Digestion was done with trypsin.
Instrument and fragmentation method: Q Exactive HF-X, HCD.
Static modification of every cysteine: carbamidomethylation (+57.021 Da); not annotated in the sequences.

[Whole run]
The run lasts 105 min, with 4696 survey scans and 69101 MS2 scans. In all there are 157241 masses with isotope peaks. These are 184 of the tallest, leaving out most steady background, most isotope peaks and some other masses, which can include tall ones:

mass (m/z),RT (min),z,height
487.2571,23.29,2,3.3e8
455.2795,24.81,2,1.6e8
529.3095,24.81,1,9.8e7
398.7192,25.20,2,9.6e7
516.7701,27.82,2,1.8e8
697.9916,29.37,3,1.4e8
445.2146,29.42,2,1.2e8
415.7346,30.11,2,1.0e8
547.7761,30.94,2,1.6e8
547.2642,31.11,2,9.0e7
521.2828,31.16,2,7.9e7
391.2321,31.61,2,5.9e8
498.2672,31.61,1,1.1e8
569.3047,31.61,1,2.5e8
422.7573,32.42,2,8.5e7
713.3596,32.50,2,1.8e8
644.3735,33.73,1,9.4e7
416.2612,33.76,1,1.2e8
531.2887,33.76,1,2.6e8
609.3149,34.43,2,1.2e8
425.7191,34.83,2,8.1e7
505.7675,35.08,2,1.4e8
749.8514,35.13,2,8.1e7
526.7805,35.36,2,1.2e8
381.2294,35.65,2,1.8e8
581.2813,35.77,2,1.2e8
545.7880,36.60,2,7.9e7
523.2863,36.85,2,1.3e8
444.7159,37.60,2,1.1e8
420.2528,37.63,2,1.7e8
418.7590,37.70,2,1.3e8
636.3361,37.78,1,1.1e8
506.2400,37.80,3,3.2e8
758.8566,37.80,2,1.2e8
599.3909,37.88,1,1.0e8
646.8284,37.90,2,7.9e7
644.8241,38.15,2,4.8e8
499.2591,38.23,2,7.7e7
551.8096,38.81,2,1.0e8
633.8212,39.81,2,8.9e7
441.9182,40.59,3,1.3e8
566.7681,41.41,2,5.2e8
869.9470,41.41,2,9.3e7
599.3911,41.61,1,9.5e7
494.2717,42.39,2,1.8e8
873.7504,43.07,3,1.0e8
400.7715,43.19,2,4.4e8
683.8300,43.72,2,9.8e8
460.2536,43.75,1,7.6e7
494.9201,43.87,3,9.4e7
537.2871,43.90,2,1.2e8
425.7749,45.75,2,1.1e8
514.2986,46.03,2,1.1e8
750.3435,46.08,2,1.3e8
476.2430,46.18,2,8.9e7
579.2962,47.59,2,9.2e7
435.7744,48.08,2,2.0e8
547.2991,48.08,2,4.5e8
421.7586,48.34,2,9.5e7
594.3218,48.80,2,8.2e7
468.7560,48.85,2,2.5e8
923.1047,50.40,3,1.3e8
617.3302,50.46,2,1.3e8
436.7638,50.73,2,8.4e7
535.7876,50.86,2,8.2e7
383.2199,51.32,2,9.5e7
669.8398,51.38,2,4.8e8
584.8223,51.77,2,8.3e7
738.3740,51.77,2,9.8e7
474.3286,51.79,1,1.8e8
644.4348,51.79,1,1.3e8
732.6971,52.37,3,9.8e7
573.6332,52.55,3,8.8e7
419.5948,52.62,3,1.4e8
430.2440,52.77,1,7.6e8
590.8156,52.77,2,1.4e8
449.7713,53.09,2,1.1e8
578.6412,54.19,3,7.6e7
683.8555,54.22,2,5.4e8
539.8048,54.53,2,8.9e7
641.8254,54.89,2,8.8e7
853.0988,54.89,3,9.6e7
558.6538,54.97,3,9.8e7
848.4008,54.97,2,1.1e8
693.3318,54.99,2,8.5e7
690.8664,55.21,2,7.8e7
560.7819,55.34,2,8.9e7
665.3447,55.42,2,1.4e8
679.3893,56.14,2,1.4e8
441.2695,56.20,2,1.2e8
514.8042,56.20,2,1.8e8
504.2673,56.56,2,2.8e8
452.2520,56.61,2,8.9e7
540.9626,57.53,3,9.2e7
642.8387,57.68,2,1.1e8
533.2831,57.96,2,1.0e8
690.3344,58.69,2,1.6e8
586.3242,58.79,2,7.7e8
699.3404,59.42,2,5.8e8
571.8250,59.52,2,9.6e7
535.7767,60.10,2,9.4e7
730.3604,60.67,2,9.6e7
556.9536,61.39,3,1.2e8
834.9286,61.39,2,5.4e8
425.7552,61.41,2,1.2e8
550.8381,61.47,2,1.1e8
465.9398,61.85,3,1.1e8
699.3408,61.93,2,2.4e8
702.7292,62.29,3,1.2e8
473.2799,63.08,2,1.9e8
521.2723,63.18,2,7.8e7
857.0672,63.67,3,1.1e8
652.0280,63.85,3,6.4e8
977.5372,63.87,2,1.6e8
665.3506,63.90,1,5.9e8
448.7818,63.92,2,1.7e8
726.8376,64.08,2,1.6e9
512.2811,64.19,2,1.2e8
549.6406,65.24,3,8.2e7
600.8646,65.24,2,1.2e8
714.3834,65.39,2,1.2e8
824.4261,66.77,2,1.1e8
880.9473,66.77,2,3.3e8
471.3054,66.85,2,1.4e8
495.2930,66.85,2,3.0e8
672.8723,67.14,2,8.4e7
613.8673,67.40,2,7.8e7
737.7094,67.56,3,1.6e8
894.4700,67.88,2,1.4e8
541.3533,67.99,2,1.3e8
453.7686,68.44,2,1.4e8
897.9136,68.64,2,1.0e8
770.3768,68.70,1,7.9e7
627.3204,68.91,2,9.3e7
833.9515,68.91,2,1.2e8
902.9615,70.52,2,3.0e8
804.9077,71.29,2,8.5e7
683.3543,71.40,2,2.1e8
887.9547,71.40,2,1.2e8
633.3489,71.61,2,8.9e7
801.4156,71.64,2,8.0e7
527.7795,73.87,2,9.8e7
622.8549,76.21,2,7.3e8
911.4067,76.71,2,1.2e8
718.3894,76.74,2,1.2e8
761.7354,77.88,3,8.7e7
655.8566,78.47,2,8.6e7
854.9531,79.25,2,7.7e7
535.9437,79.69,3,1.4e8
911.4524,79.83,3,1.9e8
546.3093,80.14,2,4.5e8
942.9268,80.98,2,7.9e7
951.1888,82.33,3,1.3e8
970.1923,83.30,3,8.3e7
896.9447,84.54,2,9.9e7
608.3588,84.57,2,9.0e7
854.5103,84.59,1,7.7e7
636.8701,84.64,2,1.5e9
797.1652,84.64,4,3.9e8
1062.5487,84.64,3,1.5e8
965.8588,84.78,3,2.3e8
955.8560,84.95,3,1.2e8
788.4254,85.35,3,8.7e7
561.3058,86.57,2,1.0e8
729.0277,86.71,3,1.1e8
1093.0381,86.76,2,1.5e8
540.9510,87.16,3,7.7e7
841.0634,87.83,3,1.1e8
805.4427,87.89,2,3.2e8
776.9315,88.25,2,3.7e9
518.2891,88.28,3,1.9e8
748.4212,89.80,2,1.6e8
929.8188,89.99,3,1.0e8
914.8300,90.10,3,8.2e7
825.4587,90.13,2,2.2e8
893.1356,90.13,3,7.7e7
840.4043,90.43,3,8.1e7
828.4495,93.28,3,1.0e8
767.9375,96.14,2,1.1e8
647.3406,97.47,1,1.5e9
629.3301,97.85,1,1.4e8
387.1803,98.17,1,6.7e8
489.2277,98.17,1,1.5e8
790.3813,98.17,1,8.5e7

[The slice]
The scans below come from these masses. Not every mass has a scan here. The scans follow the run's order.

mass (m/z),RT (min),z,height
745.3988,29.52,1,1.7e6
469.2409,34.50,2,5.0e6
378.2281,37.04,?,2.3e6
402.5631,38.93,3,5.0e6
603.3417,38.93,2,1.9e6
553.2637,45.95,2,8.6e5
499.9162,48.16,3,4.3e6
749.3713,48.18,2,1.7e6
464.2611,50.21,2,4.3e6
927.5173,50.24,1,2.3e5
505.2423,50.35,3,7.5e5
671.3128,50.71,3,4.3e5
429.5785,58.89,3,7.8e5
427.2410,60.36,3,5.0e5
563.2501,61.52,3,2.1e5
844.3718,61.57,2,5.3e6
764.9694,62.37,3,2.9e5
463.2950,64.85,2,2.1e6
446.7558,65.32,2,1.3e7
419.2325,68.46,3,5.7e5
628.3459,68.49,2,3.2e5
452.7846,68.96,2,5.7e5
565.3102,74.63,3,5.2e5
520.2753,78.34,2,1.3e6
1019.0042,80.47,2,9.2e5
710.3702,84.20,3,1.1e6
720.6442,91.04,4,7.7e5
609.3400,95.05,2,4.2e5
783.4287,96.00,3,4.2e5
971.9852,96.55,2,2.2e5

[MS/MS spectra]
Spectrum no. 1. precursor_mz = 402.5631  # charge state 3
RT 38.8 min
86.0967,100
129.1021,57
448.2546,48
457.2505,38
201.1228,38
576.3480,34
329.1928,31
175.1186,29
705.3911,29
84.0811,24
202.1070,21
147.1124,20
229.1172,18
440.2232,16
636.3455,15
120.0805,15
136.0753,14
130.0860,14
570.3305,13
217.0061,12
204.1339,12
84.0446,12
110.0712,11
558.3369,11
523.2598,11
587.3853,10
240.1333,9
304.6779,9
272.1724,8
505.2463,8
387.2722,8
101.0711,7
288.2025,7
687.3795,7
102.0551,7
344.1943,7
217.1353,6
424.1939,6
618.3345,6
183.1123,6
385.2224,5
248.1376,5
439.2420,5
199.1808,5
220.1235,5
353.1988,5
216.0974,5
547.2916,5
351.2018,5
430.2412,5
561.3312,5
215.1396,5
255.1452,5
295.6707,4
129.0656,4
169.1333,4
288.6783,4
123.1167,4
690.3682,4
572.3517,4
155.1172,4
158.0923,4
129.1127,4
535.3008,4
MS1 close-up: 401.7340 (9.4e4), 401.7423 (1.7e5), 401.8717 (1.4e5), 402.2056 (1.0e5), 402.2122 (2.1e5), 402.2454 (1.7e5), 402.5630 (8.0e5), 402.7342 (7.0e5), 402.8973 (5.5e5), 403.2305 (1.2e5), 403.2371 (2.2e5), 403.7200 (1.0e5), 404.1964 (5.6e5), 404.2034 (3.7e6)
Sequences that fit:
* GQHTVLLQGPR: almost certain
Matched peaks: immonium Q-NH3 at 84.0446 | immonium L/I at 86.0967 | immonium Q at 101.0711 | immonium H at 110.0712 | immonium R at 129.1127 | a2 at 158.0923 | y1 at 175.1186 | y2-NH3 at 255.1452 | y2 at 272.1724 | y3 at 329.1928 | b4 at 424.1939 | b8-H2O 2+ at 430.2412 | b8 2+ at 439.2420 | y4-NH3 at 440.2232 | y4 at 457.2505 | b5-H2O at 505.2463 | b5 at 523.2598 | y5 at 570.3305 | b6-H2O at 618.3345 | b6 at 636.3455

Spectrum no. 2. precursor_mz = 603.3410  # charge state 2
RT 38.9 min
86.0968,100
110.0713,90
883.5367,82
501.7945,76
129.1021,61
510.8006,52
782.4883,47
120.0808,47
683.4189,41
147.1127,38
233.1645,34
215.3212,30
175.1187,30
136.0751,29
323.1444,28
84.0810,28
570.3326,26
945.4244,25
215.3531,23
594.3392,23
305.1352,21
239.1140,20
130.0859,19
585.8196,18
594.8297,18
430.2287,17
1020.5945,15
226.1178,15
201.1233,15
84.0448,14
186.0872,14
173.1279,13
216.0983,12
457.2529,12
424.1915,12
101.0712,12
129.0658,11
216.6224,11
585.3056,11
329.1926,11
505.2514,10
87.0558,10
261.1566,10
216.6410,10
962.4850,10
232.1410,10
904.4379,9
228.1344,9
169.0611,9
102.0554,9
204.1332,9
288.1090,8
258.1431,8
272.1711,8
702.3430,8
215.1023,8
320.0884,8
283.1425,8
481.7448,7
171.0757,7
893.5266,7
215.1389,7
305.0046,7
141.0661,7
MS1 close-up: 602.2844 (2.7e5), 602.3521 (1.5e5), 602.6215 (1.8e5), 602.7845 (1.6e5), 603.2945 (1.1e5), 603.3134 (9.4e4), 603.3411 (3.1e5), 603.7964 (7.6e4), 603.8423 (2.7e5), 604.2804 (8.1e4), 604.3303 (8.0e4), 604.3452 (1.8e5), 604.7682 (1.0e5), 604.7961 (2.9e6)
Same neutral mass as scan 1, in a different charge state and at about the same time. Shared peaks include that scan's b4, y1, y2, y3, y4 and y5.
Sequences that fit:
* GQHTVLLQGPR: almost certain
Matched peaks: immonium Q-NH3 at 84.0448 | immonium L/I at 86.0968 | immonium Q at 101.0712 | immonium H at 110.0713 | b2-NH3 at 169.0611 | internal TV-CO at 173.1279 | y1 at 175.1187 | b2 at 186.0872 | internal TV at 201.1233 | internal HT at 239.1140 | y2 at 272.1711 | b3-H2O at 305.1352 | b3 at 323.1444 | y3 at 329.1926 | b4 at 424.1915 | y4 at 457.2529 | y9-H2O 2+ at 501.7945 | b5-H2O at 505.2514 | y9 2+ at 510.8006 | y5 at 570.3326 | precursor-H2O 2+ at 594.3392 | precursor-NH3 2+ at 594.8297 | y6 at 683.4189 | y7 at 782.4883 | y8 at 883.5367 | y9 at 1020.5945

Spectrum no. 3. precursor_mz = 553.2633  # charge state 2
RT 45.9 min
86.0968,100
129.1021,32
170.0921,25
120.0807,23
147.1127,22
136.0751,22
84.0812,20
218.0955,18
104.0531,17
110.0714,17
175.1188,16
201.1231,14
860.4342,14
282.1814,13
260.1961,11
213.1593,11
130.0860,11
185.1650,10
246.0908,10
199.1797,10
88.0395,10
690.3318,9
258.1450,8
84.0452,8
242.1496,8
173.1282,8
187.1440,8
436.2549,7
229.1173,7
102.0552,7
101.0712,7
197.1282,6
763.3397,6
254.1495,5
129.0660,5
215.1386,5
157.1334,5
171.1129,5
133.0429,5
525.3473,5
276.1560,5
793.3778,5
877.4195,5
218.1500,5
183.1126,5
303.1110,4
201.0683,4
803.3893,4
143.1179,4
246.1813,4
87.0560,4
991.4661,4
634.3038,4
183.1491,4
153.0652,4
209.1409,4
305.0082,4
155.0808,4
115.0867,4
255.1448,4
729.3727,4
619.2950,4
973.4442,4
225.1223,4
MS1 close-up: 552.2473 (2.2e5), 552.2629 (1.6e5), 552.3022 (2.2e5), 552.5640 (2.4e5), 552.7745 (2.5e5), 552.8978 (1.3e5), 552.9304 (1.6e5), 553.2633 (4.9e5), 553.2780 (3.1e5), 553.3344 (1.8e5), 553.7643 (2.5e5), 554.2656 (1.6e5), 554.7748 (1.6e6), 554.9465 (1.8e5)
Sequences that fit:
* NMGLADEDIK: almost certain
Matched peaks: immonium E-H2O at 84.0452 | immonium K-NH3 at 84.0812 | immonium L/I at 86.0968 | a1 at 87.0560 | immonium D at 88.0395 | immonium E at 102.0552 | immonium M at 104.0531 | y1-H2O at 129.1021 | y1-NH3 at 130.0860 | y1 at 147.1127 | a2 at 218.0955 | internal GLA at 242.1496 | b2 at 246.0908 | y2 at 260.1961 | b3 at 303.1110 | y5 at 619.2950 | y6 at 690.3318 | y8 at 860.4342 | y9 at 991.4661

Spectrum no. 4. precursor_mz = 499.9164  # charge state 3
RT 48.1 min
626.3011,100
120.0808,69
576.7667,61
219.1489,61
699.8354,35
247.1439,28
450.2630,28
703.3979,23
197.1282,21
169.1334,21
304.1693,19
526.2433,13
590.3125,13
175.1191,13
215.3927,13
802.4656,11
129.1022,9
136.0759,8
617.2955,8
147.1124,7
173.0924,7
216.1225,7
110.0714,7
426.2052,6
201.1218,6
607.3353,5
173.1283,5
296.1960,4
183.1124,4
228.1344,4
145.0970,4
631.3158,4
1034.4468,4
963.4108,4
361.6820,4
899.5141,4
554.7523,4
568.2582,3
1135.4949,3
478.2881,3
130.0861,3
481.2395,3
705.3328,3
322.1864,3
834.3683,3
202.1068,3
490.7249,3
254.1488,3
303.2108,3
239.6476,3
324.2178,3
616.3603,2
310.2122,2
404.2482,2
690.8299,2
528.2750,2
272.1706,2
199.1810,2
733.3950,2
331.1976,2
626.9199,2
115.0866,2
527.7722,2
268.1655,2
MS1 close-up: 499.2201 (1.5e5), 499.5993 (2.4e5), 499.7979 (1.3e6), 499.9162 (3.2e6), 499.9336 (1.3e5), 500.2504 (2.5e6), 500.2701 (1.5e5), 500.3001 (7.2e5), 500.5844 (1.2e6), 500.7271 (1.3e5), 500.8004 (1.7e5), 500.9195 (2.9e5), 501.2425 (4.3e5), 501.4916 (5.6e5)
Sequences that fit:
* VFVTAEEDERFR: almost certain
Matched peaks: immonium F at 120.0808 | internal TA-CO at 145.0970 | internal TA at 173.0924 | internal VT-CO at 173.1283 | y1 at 175.1191 | internal VT-H2O at 183.1124 | internal VT at 201.1218 | a2 at 219.1489 | y3 2+ at 239.6476 | b2 at 247.1439 | y4 2+ at 304.1693 | y2 at 322.1864 | y5 2+ at 361.6820 | y6 2+ at 426.2052 | y3 at 478.2881 | y7 2+ at 490.7249 | y8 2+ at 526.2433 | y9-NH3 2+ at 568.2582 | y9 2+ at 576.7667 | y4 at 607.3353 | y10-H2O 2+ at 617.2955 | y10 2+ at 626.3011 | y11-H2O 2+ at 690.8299 | y11 2+ at 699.8354 | y5-NH3 at 705.3328 | y6-NH3 at 834.3683 | y7-NH3 at 963.4108 | y8-NH3 at 1034.4468 | y9-NH3 at 1135.4949
Apparently also in the isolation window: VPVIGETGVK, 2+, precursor 499.80. Ions: y1 at 147.1124 | b2 at 197.1282 | b3 at 296.1960 | y4 at 404.2482 | y6 at 590.3125 | y7 at 703.3979 | y8 at 802.4656 | y9 at 899.5141

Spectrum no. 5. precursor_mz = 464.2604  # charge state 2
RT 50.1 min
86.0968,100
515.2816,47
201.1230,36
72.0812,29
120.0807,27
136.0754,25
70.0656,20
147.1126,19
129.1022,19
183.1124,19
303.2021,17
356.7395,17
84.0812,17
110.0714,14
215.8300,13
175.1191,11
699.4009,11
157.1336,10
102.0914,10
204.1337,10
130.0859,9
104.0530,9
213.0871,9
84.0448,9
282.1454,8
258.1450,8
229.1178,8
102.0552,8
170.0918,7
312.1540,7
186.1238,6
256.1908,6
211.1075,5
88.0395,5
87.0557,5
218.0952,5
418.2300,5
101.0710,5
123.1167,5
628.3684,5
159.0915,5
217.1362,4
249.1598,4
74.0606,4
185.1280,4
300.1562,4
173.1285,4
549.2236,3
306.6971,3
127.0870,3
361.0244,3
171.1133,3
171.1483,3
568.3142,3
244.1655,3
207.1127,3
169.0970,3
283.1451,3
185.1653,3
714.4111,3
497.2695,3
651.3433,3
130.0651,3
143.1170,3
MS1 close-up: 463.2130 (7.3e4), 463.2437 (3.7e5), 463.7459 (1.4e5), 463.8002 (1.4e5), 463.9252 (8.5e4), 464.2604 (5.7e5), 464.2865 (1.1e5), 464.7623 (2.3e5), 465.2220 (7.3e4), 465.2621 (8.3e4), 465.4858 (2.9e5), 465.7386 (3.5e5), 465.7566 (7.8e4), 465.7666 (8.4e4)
Sequences that fit:
* EVALPDVGK: almost certain
Matched peaks: immonium P at 70.0656 | immonium V at 72.0812 | immonium E-H2O at 84.0448 | immonium K-NH3 at 84.0812 | immonium L/I at 86.0968 | immonium D at 88.0395 | a1 at 102.0552 | y1-H2O at 129.1022 | y1-NH3 at 130.0859 | internal VA-CO at 143.1170 | y1 at 147.1126 | internal AL-CO at 157.1336 | internal VA at 171.1133 | internal AL at 185.1280 | y2-H2O at 186.1238 | a2 at 201.1230 | y2 at 204.1337 | b2-H2O at 211.1075 | internal PD at 213.0871 | b2 at 229.1178 | y5 2+ at 258.1450 | b3-H2O at 282.1454 | b3 at 300.1562 | y3 at 303.2021 | internal PDV at 312.1540 | y4 at 418.2300 | y5-H2O at 497.2695 | y5 at 515.2816 | y6 at 628.3684 | y7 at 699.4009

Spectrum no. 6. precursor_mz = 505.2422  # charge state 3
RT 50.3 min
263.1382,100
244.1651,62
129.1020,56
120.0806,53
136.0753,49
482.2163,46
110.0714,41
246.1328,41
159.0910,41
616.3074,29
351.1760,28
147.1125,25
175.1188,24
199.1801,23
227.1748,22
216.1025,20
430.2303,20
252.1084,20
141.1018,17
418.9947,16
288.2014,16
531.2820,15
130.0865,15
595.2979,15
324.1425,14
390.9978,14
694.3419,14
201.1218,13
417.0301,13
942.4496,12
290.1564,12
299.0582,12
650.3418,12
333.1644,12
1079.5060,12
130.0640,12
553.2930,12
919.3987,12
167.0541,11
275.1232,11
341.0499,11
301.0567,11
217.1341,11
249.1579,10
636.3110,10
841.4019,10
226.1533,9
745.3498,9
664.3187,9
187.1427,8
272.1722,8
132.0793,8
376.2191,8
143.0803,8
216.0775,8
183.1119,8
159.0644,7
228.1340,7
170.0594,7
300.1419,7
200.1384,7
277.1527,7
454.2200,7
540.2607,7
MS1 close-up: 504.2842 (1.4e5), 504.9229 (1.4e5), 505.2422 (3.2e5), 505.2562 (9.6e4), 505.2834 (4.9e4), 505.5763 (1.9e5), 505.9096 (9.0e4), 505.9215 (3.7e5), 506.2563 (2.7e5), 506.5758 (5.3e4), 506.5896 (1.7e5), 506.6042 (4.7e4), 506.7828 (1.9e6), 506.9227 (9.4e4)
Sequences that fit:
* HNVMISSEWGEPK: almost certain
Matched peaks: immonium H at 110.0714 | y1-H2O at 129.1020 | y1-NH3 at 130.0865 | y1 at 147.1125 | immonium W at 159.0910 | y2-H2O at 226.1533 | y2 at 244.1651 | b2 at 252.1084 | y5-NH3 2+ at 300.1419 | b3-H2O at 333.1644 | b3 at 351.1760 | y4 at 430.2303 | a4 at 454.2200 | b4 at 482.2163 | b5 at 595.2979 | y5 at 616.3074 | b6-H2O at 664.3187 | y6 at 745.3498

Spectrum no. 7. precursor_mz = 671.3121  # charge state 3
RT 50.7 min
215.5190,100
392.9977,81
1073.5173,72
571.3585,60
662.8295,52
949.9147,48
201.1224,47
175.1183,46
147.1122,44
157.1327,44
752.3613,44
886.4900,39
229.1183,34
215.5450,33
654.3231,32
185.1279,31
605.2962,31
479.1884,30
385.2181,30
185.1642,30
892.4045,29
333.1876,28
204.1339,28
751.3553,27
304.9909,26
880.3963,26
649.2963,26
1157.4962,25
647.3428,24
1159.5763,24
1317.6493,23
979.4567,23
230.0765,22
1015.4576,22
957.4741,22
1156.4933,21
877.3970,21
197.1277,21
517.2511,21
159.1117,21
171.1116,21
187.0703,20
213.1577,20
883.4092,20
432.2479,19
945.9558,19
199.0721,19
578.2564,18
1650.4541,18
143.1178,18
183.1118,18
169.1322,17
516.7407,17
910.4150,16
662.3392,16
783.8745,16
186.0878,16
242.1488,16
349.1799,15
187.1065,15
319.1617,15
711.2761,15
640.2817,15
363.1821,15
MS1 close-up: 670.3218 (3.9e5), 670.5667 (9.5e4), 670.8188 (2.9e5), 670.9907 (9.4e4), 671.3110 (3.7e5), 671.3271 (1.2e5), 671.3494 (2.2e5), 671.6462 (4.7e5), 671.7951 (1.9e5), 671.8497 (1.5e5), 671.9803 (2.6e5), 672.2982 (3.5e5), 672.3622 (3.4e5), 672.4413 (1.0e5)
Sequences that fit:
* IDGCINEHPVEVAVCDGK: almost certain
Matched peaks: y1 at 147.1122 | y2-NH3 at 187.1065 | a2 at 201.1224 | y2 at 204.1339 | b2 at 229.1183 | y3 at 319.1617 | y4 at 479.1884 | y5 at 578.2564 | y6 at 649.2963 | y14 2+ at 783.8745 | y8 at 877.3970 | y16-H2O 2+ at 883.4092 | y16 2+ at 892.4045 | y17 2+ at 949.9147 | y10 at 1073.5173

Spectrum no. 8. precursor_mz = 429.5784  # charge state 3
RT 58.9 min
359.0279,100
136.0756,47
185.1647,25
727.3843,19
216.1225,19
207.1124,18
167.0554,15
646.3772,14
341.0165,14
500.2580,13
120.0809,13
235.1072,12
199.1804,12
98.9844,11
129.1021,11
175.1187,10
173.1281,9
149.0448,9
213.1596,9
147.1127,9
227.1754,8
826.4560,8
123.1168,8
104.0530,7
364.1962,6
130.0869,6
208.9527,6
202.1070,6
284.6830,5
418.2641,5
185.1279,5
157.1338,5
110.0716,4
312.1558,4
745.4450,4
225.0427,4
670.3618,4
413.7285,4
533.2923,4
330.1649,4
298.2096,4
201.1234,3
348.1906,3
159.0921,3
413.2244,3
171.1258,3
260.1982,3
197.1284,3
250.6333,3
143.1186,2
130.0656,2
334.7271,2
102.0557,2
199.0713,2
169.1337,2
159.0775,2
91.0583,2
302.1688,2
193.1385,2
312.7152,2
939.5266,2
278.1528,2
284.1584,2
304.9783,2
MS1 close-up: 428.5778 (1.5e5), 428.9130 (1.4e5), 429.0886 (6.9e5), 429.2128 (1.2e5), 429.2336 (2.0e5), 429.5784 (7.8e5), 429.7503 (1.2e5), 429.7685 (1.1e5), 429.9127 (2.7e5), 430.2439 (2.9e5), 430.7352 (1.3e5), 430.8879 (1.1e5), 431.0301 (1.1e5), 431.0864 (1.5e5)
Sequences that fit:
* YALLVGGISTHR: almost certain
Matched peaks: immonium H at 110.0716 | immonium Y at 136.0756 | y1 at 175.1187 | y3 2+ at 207.1124 | b2 at 235.1072 | y4 2+ at 250.6333 | internal IST-H2O at 284.1584 | internal ALL at 298.2096 | internal IST at 302.1688 | b3 at 348.1906 | y7 2+ at 364.1962 | y3 at 413.2244 | y8 2+ at 413.7285 | y4 at 500.2580 | y6 at 670.3618 | y7 at 727.3843 | y8 at 826.4560 | y9 at 939.5266

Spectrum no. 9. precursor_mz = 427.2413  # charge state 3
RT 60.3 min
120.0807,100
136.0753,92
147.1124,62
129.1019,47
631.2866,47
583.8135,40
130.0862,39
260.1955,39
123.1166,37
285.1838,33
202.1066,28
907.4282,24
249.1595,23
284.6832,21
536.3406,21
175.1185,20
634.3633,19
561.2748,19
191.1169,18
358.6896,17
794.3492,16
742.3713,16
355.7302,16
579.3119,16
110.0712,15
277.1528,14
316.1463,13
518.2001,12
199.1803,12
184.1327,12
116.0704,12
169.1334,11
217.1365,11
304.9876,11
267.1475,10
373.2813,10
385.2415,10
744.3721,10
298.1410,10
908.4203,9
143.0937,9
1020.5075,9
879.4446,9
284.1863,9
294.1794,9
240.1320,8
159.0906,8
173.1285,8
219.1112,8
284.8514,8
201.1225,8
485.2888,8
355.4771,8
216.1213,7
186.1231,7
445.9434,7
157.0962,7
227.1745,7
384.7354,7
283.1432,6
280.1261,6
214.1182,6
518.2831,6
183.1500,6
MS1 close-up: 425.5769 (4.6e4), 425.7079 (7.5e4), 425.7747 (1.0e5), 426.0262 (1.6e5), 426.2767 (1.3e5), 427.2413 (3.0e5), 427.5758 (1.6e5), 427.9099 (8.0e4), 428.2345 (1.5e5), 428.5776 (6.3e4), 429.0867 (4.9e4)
Sequences that fit:
* IMRDDIYLLK: almost certain
Matched peaks: y1-H2O at 129.1019 | y1-NH3 at 130.0862 | immonium Y at 136.0753 | y1 at 147.1124 | b3 2+ at 201.1225 | a2 at 217.1365 | y2 at 260.1955 | b5 2+ at 316.1463 | y3 at 373.2813 | internal MRDD at 518.2001 | y4 at 536.3406 | y9 2+ at 583.8135 | b5 at 631.2866 | b6 at 744.3721 | b7 at 907.4282 | b8 at 1020.5075

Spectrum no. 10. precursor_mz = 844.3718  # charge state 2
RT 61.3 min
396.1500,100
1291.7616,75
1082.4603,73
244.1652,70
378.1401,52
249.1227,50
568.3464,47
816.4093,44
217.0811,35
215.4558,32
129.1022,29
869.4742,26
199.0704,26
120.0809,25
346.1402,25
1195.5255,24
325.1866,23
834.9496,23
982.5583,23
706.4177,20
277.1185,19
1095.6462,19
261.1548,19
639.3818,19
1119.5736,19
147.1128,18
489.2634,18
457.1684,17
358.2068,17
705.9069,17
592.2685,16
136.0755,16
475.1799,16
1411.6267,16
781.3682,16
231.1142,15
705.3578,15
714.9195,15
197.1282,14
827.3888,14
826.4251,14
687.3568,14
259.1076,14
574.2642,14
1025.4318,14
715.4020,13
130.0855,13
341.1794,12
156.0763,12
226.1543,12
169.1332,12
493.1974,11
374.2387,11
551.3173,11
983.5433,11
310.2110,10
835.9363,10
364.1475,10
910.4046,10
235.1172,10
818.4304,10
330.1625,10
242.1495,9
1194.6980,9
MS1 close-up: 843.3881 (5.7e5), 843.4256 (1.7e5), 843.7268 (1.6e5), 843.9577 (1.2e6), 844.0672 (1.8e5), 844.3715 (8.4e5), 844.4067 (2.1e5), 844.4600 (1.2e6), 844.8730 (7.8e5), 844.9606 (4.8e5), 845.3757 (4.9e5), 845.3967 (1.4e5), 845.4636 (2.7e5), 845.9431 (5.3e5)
Sequences that fit:
* EFSELGDEYEDLNK: almost certain
Matched peaks: immonium F at 120.0809 | y1-H2O at 129.1022 | y1-NH3 at 130.0855 | immonium Y at 136.0755 | y1 at 147.1128 | a2 at 249.1227 | b2-H2O at 259.1076 | y2 at 261.1548 | b2 at 277.1185 | internal SEL at 330.1625 | b3-H2O at 346.1402 | b3 at 364.1475 | y3 at 374.2387 | b4-H2O at 475.1799 | y4 at 489.2634 | b4 at 493.1974 | y6 at 781.3682 | y7 at 910.4046 | y8 at 1025.4318 | y9 at 1082.4603 | y10 at 1195.5255 | y12 at 1411.6267

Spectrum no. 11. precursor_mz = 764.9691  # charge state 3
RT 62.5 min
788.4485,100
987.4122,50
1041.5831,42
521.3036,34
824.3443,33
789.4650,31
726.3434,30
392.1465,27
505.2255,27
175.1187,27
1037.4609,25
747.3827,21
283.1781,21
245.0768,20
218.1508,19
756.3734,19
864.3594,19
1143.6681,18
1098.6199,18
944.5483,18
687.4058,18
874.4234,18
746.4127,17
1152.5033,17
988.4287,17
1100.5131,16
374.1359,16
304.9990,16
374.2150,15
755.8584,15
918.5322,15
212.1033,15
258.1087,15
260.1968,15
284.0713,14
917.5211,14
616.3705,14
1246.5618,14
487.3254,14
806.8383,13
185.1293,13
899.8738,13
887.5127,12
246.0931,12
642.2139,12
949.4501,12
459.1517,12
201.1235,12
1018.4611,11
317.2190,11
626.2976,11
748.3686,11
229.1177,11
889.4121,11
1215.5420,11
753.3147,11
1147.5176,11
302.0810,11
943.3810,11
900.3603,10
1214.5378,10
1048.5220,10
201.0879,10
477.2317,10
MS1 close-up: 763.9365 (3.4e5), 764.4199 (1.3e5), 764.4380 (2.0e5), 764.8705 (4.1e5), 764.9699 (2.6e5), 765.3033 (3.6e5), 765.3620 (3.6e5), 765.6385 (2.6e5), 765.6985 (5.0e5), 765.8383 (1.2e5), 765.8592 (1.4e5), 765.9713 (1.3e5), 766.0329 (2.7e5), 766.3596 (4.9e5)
Sequences that fit:
* EDYSADGGCWDYFTHDQAR: almost certain
Matched peaks: y1 at 175.1187 | b2 at 245.0768 | y3 at 374.2150 | y5 at 626.2976 | y13 2+ at 806.8383 | y14 2+ at 864.3594 | y7 at 874.4234 | y15 2+ at 899.8738 | y16 2+ at 943.3810 | y8 at 1037.4609 | y9 at 1152.5033

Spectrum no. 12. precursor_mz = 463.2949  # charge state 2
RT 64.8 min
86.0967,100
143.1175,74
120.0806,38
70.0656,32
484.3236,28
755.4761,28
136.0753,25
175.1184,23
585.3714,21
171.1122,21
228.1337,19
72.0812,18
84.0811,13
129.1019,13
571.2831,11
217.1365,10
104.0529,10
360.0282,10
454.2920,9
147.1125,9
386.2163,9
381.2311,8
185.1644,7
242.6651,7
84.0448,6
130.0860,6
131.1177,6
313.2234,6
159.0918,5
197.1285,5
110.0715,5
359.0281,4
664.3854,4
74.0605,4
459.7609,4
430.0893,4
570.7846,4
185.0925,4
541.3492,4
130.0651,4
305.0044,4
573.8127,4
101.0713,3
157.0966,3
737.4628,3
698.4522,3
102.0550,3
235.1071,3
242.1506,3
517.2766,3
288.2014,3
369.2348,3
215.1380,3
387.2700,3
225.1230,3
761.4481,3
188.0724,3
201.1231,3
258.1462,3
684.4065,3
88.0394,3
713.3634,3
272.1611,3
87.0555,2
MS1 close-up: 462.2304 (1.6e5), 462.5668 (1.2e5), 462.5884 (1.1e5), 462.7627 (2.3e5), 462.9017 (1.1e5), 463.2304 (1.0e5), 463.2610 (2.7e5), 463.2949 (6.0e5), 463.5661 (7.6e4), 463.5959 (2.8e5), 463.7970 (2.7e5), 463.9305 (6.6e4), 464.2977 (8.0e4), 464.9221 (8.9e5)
Sequences that fit:
* GLGLTPVLR: almost certain
Matched peaks: immonium P at 70.0656 | immonium V at 72.0812 | immonium T at 74.0605 | immonium L/I at 86.0967 | a2 at 143.1175 | b2 at 171.1122 | y1 at 175.1184 | internal PV at 197.1285 | internal LT at 215.1380 | b3 at 228.1337 | y4 2+ at 242.6651 | internal GLT at 272.1611 | y2 at 288.2014 | y7-H2O 2+ at 369.2348 | y3 at 387.2700 | precursor-H2O 2+ at 454.2920 | y4 at 484.3236 | y5 at 585.3714 | y6 at 698.4522 | y7-H2O at 737.4628 | y7 at 755.4761

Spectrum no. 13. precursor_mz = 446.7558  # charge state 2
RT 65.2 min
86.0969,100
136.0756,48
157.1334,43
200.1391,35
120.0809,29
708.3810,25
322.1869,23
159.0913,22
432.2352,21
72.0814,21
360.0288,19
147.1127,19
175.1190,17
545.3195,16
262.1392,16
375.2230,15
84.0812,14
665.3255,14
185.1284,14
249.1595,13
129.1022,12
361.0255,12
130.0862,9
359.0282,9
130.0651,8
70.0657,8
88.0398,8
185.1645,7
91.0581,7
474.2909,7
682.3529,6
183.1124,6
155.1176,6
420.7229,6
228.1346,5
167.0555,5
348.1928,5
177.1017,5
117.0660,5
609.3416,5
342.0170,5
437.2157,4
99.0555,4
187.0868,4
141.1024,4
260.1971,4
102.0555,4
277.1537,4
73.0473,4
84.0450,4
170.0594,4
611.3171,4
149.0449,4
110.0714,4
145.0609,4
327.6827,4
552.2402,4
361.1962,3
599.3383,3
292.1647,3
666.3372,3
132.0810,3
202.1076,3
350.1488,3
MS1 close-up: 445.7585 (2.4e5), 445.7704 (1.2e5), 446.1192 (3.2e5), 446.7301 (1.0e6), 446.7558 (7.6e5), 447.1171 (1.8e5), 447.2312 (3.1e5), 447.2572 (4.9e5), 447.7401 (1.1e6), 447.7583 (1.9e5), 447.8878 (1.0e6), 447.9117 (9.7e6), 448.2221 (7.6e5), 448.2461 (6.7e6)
Sequences that fit:
* ALYIAWR: more likely than not
Matched peaks: immonium L/I at 86.0969 | immonium Y at 136.0756 | a2 at 157.1334 | immonium W at 159.0913 | y1 at 175.1190 | b2 at 185.1284 | internal LY-CO at 249.1595 | internal LY at 277.1537 | b3 at 348.1928 | y2 at 361.1962 | y3 at 432.2352 | y4 at 545.3195 | y5 at 708.3810

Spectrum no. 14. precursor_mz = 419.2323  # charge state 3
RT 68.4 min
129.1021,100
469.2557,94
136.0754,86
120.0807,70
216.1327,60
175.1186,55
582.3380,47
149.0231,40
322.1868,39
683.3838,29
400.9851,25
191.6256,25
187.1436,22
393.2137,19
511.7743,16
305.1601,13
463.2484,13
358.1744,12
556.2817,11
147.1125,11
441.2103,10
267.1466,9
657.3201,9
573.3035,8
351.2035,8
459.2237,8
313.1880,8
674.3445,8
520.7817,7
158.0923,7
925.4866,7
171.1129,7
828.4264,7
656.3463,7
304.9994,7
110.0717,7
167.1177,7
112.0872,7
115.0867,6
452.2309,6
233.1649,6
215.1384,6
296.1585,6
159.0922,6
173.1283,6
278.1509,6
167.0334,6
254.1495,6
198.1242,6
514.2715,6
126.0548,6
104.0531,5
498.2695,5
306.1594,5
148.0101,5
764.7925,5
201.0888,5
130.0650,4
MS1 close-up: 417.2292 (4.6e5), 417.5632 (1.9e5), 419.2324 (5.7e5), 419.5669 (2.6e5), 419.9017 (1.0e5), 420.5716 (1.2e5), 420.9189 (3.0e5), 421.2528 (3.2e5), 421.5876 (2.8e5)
Sequences that fit:
* SKPPYTLFFR: highly likely
Matched peaks: immonium R-NH3 at 112.0872 | immonium F at 120.0807 | immonium Y at 136.0754 | y1-NH3 at 158.0923 | y1 at 175.1186 | internal TL-CO at 187.1436 | b2-H2O at 198.1242 | internal TL at 215.1384 | b2 at 216.1327 | b5-H2O 2+ at 278.1509 | b3-NH3 at 296.1585 | y2-NH3 at 305.1601 | b3 at 313.1880 | y2 at 322.1868 | internal PPY at 358.1744 | b4-NH3 at 393.2137 | y3-NH3 at 452.2309 | internal PPYT at 459.2237 | y7-H2O 2+ at 463.2484 | y3 at 469.2557 | y8-H2O 2+ at 511.7743 | y8 2+ at 520.7817 | b5-NH3 at 556.2817 | b5 at 573.3035 | y4 at 582.3380 | b6-H2O at 656.3463 | b6-NH3 at 657.3201 | b6 at 674.3445 | y5 at 683.3838 | y6-H2O at 828.4264 | y7-H2O at 925.4866

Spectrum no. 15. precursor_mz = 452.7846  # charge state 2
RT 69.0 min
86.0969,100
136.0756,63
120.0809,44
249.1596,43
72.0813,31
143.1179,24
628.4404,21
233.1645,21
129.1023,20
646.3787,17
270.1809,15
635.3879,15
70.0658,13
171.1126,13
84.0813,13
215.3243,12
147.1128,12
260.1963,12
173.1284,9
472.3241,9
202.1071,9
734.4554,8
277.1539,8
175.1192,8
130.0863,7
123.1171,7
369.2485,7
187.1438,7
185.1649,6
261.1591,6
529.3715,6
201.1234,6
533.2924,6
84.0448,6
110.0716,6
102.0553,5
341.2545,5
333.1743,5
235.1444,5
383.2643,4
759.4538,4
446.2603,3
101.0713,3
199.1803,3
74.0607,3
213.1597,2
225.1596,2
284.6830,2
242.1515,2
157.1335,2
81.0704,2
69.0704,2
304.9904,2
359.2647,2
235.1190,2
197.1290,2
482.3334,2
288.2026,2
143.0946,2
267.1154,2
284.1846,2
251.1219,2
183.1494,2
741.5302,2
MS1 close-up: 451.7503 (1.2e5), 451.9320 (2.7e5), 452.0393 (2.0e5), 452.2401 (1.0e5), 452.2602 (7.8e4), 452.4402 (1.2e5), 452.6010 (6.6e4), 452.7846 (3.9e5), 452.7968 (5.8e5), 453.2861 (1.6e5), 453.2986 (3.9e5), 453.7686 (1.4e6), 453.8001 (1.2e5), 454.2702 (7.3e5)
Sequences that fit:
* GIVYALLR: about even
Matched peaks: immonium V at 72.0813 | immonium L/I at 86.0969 | immonium Y at 136.0756 | a2 at 143.1179 | b2 at 171.1126 | y1 at 175.1192 | internal IV-CO at 185.1649 | internal IV at 213.1597 | b3 at 270.1809 | y2 at 288.2026 | y4 at 472.3241 | y5 at 635.3879 | y6 at 734.4554

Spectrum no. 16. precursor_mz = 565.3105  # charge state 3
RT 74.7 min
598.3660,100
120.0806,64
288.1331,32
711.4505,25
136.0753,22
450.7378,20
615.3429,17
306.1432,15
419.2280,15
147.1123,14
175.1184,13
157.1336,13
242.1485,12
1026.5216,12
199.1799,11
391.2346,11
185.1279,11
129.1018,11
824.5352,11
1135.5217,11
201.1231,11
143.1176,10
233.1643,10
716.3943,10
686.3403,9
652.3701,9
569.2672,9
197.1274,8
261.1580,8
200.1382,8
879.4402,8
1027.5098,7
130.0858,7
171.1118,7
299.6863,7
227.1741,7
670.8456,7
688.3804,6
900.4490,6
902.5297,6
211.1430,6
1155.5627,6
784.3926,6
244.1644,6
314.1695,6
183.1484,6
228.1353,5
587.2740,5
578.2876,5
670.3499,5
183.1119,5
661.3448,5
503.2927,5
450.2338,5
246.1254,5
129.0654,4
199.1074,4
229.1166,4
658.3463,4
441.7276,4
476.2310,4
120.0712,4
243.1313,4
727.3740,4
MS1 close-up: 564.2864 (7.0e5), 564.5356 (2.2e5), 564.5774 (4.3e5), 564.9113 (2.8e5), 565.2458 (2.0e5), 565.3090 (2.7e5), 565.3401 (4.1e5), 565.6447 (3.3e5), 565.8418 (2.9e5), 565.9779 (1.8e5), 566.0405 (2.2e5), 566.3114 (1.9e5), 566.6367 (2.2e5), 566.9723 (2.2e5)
Sequences that fit:
* AGLIALEFYTPENKK: almost certain
Matched peaks: immonium F at 120.0806 | b2 at 129.0654 | y1-H2O at 129.1018 | y1-NH3 at 130.0858 | immonium Y at 136.0753 | y1 at 147.1123 | b3 at 242.1485 | internal ALE at 314.1695 | y9 2+ at 578.2876 | y5 at 615.3429 | y11-H2O 2+ at 661.3448 | y11 2+ at 670.3499 | y11 2+ isotope at 670.8456 | y6 at 716.3943 | y8 at 1026.5216 | y9 at 1155.5627

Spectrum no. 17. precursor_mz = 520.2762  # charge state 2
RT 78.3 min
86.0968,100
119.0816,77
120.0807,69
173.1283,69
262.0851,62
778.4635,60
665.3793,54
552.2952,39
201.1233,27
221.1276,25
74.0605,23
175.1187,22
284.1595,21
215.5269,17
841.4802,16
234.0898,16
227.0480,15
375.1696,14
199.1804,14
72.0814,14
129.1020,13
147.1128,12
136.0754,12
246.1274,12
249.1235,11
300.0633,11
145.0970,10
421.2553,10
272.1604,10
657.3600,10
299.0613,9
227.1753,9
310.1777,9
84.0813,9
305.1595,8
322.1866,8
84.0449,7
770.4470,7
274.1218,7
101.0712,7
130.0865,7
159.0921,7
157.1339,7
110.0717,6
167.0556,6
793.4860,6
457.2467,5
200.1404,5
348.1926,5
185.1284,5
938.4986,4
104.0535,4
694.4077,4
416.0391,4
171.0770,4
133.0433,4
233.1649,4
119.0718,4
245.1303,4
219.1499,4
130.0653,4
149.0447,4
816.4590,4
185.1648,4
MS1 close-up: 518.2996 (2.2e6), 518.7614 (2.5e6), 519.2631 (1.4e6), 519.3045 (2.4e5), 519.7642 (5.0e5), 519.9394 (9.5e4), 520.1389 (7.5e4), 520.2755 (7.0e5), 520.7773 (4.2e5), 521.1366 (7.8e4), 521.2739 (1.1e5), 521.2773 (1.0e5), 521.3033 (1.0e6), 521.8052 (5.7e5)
Sequences that fit:
* TCLLMVFR: almost certain
Matched peaks: immonium V at 72.0814 | a1 at 74.0605 | immonium L/I at 86.0968 | immonium M at 104.0535 | immonium F at 120.0807 | immonium C(cam) at 133.0433 | y1 at 175.1187 | internal LL-CO at 199.1804 | internal LL at 227.1753 | a2 at 234.0898 | internal LM at 245.1303 | internal CL-CO at 246.1274 | b2 at 262.0851 | internal CL at 274.1218 | y2-NH3 at 305.1595 | y2 at 322.1866 | b3 at 375.1696 | y3 at 421.2553 | y4 at 552.2952 | y5 at 665.3793 | y6 at 778.4635 | y7 at 938.4986

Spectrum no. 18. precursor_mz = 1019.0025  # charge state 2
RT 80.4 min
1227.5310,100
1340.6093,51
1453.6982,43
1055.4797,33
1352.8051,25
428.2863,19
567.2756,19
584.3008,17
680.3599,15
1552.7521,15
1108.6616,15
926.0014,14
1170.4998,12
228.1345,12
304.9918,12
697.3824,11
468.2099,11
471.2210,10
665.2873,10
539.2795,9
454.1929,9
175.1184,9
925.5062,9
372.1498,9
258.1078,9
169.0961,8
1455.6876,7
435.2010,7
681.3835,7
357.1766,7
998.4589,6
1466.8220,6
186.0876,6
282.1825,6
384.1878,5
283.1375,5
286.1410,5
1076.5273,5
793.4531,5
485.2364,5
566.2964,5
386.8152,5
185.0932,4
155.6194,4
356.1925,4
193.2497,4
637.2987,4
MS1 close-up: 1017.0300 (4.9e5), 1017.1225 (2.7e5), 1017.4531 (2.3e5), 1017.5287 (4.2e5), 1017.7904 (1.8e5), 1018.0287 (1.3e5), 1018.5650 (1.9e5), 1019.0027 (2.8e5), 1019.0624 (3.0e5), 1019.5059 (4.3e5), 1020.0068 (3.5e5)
Sequences that fit:
* LNAGEVIIGDGGYITEMER: more likely than not
Matched peaks: y1 at 175.1184 | internal NA at 186.0876 | b2 at 228.1345 | internal AGE at 258.1078 | internal GEV at 286.1410 | b4 at 356.1925 | internal AGEV at 357.1766 | internal NAGE at 372.1498 | y3 at 435.2010 | b5-NH3 at 468.2099 | b5 at 485.2364 | b6-H2O at 566.2964 | b6-NH3 at 567.2756 | b6 at 584.3008 | y5 at 665.2873 | b7-NH3 at 680.3599 | b7 at 697.3824 | b8-NH3 at 793.4531 | y8 at 998.4589 | y9 at 1055.4797 | y10 at 1170.4998 | y11 at 1227.5310 | y12 at 1340.6093 | y13 at 1453.6982 | y14 at 1552.7521

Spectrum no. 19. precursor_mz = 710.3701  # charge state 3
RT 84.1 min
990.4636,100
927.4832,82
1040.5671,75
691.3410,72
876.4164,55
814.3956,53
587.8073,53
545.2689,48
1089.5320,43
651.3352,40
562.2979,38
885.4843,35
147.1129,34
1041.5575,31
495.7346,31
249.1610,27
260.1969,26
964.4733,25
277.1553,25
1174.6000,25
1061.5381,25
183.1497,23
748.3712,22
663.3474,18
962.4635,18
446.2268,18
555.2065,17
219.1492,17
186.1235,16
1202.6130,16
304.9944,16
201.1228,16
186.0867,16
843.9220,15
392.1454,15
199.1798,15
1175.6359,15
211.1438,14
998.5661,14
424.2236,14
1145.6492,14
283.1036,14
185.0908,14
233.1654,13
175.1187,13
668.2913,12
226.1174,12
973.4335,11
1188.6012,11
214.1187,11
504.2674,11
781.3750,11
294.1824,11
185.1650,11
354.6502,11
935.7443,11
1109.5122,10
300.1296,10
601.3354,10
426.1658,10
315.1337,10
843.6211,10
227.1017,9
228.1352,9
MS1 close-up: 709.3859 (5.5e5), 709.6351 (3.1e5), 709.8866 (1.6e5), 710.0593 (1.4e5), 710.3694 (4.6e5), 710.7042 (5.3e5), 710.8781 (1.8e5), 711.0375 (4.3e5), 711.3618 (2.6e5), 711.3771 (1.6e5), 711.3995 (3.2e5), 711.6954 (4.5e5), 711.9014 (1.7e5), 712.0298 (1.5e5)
Sequences that fit:
* RYEIEGQNVILYFDEIK: almost certain
Matched peaks: y1 at 147.1129 | internal GQ at 186.0867 | internal NV-CO at 186.1235 | internal NV at 214.1187 | internal LY-CO at 249.1610 | y2 at 260.1969 | internal LY at 277.1553 | internal GQN at 300.1296 | internal FDE at 392.1454 | internal LYF at 424.2236 | internal YFD at 426.1658 | b8 2+ at 495.7346 | y4 at 504.2674 | b9 2+ at 545.2689 | internal YFDE at 555.2065 | b4 at 562.2979 | y5 at 651.3352 | a5 at 663.3474 | b5 at 691.3410 | y6 at 814.3956 | b7 at 876.4164 | y7 at 927.4832 | a8 at 962.4635 | b8-NH3 at 973.4335 | b8 at 990.4636 | y8 at 1040.5671 | a9 at 1061.5381 | b9 at 1089.5320 | b10 at 1202.6130

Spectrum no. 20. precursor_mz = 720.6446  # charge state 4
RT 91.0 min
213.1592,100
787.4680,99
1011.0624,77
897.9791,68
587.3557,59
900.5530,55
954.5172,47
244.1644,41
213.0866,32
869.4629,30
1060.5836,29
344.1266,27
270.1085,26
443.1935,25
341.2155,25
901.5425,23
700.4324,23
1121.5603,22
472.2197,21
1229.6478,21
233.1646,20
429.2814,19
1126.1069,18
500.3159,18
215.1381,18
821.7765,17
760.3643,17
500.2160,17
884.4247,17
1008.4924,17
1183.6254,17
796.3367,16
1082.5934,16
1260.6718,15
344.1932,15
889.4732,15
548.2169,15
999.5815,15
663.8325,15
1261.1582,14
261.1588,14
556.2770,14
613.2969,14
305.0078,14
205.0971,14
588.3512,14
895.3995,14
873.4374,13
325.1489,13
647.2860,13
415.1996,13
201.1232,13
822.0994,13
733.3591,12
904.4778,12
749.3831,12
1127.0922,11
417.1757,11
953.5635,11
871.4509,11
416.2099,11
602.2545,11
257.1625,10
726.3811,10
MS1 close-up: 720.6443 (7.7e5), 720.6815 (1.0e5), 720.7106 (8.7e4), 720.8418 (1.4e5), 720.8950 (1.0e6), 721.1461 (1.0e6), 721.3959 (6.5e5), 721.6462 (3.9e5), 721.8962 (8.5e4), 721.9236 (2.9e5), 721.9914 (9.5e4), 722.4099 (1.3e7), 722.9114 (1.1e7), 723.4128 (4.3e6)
Sequences that fit:
* VIFGPDMVILGPHENFNVLSLSAGKPK: almost certain
Matched peaks: internal LS at 201.1232 | internal FG at 205.0971 | internal PD at 213.0866 | b2 at 213.1592 | internal IF-CO at 233.1646 | y2 at 244.1644 | internal AGK at 257.1625 | internal IF at 261.1588 | internal GPD at 270.1085 | internal PDM at 344.1266 | internal SAGK at 344.1932 | internal FGPD at 417.1757 | y4 at 429.2814 | internal PDMV at 443.1935 | y5 at 500.3159 | internal PDMVI at 556.2770 | y6 at 587.3557 | y7 at 700.4324 | b7 at 760.3643 | y8 at 787.4680 | y23 3+ at 821.7765 | y16 2+ at 869.4629 | y17-NH3 2+ at 889.4732 | y17 2+ at 897.9791 | y9 at 900.5530 | y18 2+ at 954.5172 | y19 2+ at 1011.0624 | y20 2+ at 1060.5836 | y21 2+ at 1126.1069 | y22 2+ at 1183.6254 | y24 2+ at 1260.6718

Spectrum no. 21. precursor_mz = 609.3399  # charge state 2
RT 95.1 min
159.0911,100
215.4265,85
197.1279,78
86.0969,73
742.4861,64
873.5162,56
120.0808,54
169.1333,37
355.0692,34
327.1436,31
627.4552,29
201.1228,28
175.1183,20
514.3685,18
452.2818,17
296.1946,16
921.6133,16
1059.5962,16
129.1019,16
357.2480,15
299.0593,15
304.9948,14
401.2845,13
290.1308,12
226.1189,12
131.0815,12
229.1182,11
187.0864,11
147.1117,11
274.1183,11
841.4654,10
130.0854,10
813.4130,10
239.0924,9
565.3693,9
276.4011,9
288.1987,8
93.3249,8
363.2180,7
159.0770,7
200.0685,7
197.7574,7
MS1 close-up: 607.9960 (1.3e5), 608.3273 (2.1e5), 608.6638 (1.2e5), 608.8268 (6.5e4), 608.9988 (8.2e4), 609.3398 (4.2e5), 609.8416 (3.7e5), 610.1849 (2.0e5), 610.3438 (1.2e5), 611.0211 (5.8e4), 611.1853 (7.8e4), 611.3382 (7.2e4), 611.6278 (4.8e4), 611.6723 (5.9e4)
Sequences that fit:
* ASWMDLILLR: almost certain
Matched peaks: immonium L/I at 86.0969 | a2 at 131.0815 | b2 at 159.0770 | immonium W at 159.0911 | y1 at 175.1183 | internal DL-CO at 201.1228 | internal DL at 229.1182 | internal SW at 274.1183 | y2 at 288.1987 | b3-H2O at 327.1436 | y3 at 401.2845 | y4 at 514.3685 | y5 at 627.4552 | y6 at 742.4861 | y7 at 873.5162 | y8 at 1059.5962

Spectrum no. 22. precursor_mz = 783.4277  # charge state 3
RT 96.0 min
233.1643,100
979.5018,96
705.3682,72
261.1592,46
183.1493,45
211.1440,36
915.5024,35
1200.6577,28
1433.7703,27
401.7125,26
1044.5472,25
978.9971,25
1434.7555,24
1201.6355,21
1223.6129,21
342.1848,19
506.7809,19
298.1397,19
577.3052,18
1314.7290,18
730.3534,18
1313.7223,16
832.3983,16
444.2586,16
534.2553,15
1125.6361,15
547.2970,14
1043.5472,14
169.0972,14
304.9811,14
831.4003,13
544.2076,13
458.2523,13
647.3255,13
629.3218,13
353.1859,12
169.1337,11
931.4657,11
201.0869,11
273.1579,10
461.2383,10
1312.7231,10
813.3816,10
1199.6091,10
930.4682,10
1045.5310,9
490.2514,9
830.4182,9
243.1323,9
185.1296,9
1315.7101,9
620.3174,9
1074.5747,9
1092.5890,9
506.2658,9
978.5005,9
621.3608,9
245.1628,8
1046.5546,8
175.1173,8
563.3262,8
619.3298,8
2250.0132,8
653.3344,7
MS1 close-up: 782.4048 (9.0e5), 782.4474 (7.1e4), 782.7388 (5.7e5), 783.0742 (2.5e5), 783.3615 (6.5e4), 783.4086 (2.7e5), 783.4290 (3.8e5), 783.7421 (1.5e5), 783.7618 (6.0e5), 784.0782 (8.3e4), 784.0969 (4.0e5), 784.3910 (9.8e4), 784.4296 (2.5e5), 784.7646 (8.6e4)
Sequences that fit:
* SAPHLAQPLPIMLPVYTWWK: almost certain
Matched peaks: internal PIM at 342.1848 | b7 2+ at 353.1859 | b8 2+ at 401.7125 | b9 2+ at 458.2523 | internal PVYT at 461.2383 | y7 2+ at 490.2514 | b5 at 506.2658 | b10 2+ at 506.7809 | internal PHLAQ at 547.2970 | b11 2+ at 563.3262 | b6 at 577.3052 | y4 at 620.3174 | b7 at 705.3682 | b9 at 915.5024 | y7 at 979.5018 | y8-H2O at 1074.5747 | y8 at 1092.5890 | b11 at 1125.6361 | y9 at 1223.6129 | y11 at 1433.7703

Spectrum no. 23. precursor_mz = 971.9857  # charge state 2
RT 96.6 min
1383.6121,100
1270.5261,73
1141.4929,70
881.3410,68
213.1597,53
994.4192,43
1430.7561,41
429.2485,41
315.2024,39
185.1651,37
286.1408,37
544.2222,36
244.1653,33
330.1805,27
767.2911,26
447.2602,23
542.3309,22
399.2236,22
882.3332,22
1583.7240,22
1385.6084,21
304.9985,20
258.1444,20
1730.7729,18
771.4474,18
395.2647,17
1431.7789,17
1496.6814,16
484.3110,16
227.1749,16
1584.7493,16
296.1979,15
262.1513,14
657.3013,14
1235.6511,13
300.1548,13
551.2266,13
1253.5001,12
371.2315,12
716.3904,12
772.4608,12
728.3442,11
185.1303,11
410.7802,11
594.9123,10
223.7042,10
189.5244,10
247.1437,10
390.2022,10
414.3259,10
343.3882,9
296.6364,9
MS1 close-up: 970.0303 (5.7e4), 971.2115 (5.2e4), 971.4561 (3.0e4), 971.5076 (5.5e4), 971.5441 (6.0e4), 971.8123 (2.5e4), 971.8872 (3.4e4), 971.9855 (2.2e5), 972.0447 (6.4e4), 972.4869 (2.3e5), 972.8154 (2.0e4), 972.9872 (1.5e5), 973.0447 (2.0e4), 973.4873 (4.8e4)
Sequences that fit:
* LVFSILEFLNSECESR: almost certain
Matched peaks: a2 at 185.1651 | b2 at 213.1597 | internal IL at 227.1749 | internal VF at 247.1437 | y2 at 262.1513 | internal LEF at 390.2022 | b4-H2O at 429.2485 | b4 at 447.2602 | b5-H2O at 542.3309 | y4 at 551.2266 | y6 at 767.2911 | y7 at 881.3410 | y8 at 994.4192 | y9 at 1141.4929 | y10-NH3 at 1253.5001 | y10 at 1270.5261 | y11 at 1383.6121 | y12 at 1496.6814 | y13 at 1583.7240 | y14 at 1730.7729

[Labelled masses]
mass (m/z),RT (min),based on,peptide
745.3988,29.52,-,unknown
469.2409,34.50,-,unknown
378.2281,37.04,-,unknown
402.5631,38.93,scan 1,GQHTVLLQGPR
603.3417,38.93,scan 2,GQHTVLLQGPR
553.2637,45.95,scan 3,NMGLADEDIK
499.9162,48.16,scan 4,VFVTAEEDERFR
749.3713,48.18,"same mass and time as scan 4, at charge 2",VFVTAEEDERFR
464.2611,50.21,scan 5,EVALPDVGK
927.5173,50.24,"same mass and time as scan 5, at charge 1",EVALPDVGK
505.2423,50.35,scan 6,HNVMISSEWGEPK
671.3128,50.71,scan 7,IDGCINEHPVEVAVCDGK
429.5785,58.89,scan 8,YALLVGGISTHR
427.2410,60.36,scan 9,IMRDDIYLLK
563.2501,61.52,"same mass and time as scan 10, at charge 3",EFSELGDEYEDLNK
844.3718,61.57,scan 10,EFSELGDEYEDLNK
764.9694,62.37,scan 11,EDYSADGGCWDYFTHDQAR
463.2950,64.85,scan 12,GLGLTPVLR
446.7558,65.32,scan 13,ALYIAWR (uncertain)
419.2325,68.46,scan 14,SKPPYTLFFR
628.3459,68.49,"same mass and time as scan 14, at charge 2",SKPPYTLFFR
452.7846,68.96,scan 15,GIVYALLR (uncertain)
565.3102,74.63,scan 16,AGLIALEFYTPENKK
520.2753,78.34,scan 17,TCLLMVFR
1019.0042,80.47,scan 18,LNAGEVIIGDGGYITEMER (uncertain)
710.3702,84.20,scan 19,RYEIEGQNVILYFDEIK
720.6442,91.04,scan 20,VIFGPDMVILGPHENFNVLSLSAGKPK
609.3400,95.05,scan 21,ASWMDLILLR
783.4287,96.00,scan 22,SAPHLAQPLPIMLPVYTWWK
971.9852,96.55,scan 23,LVFSILEFLNSECESR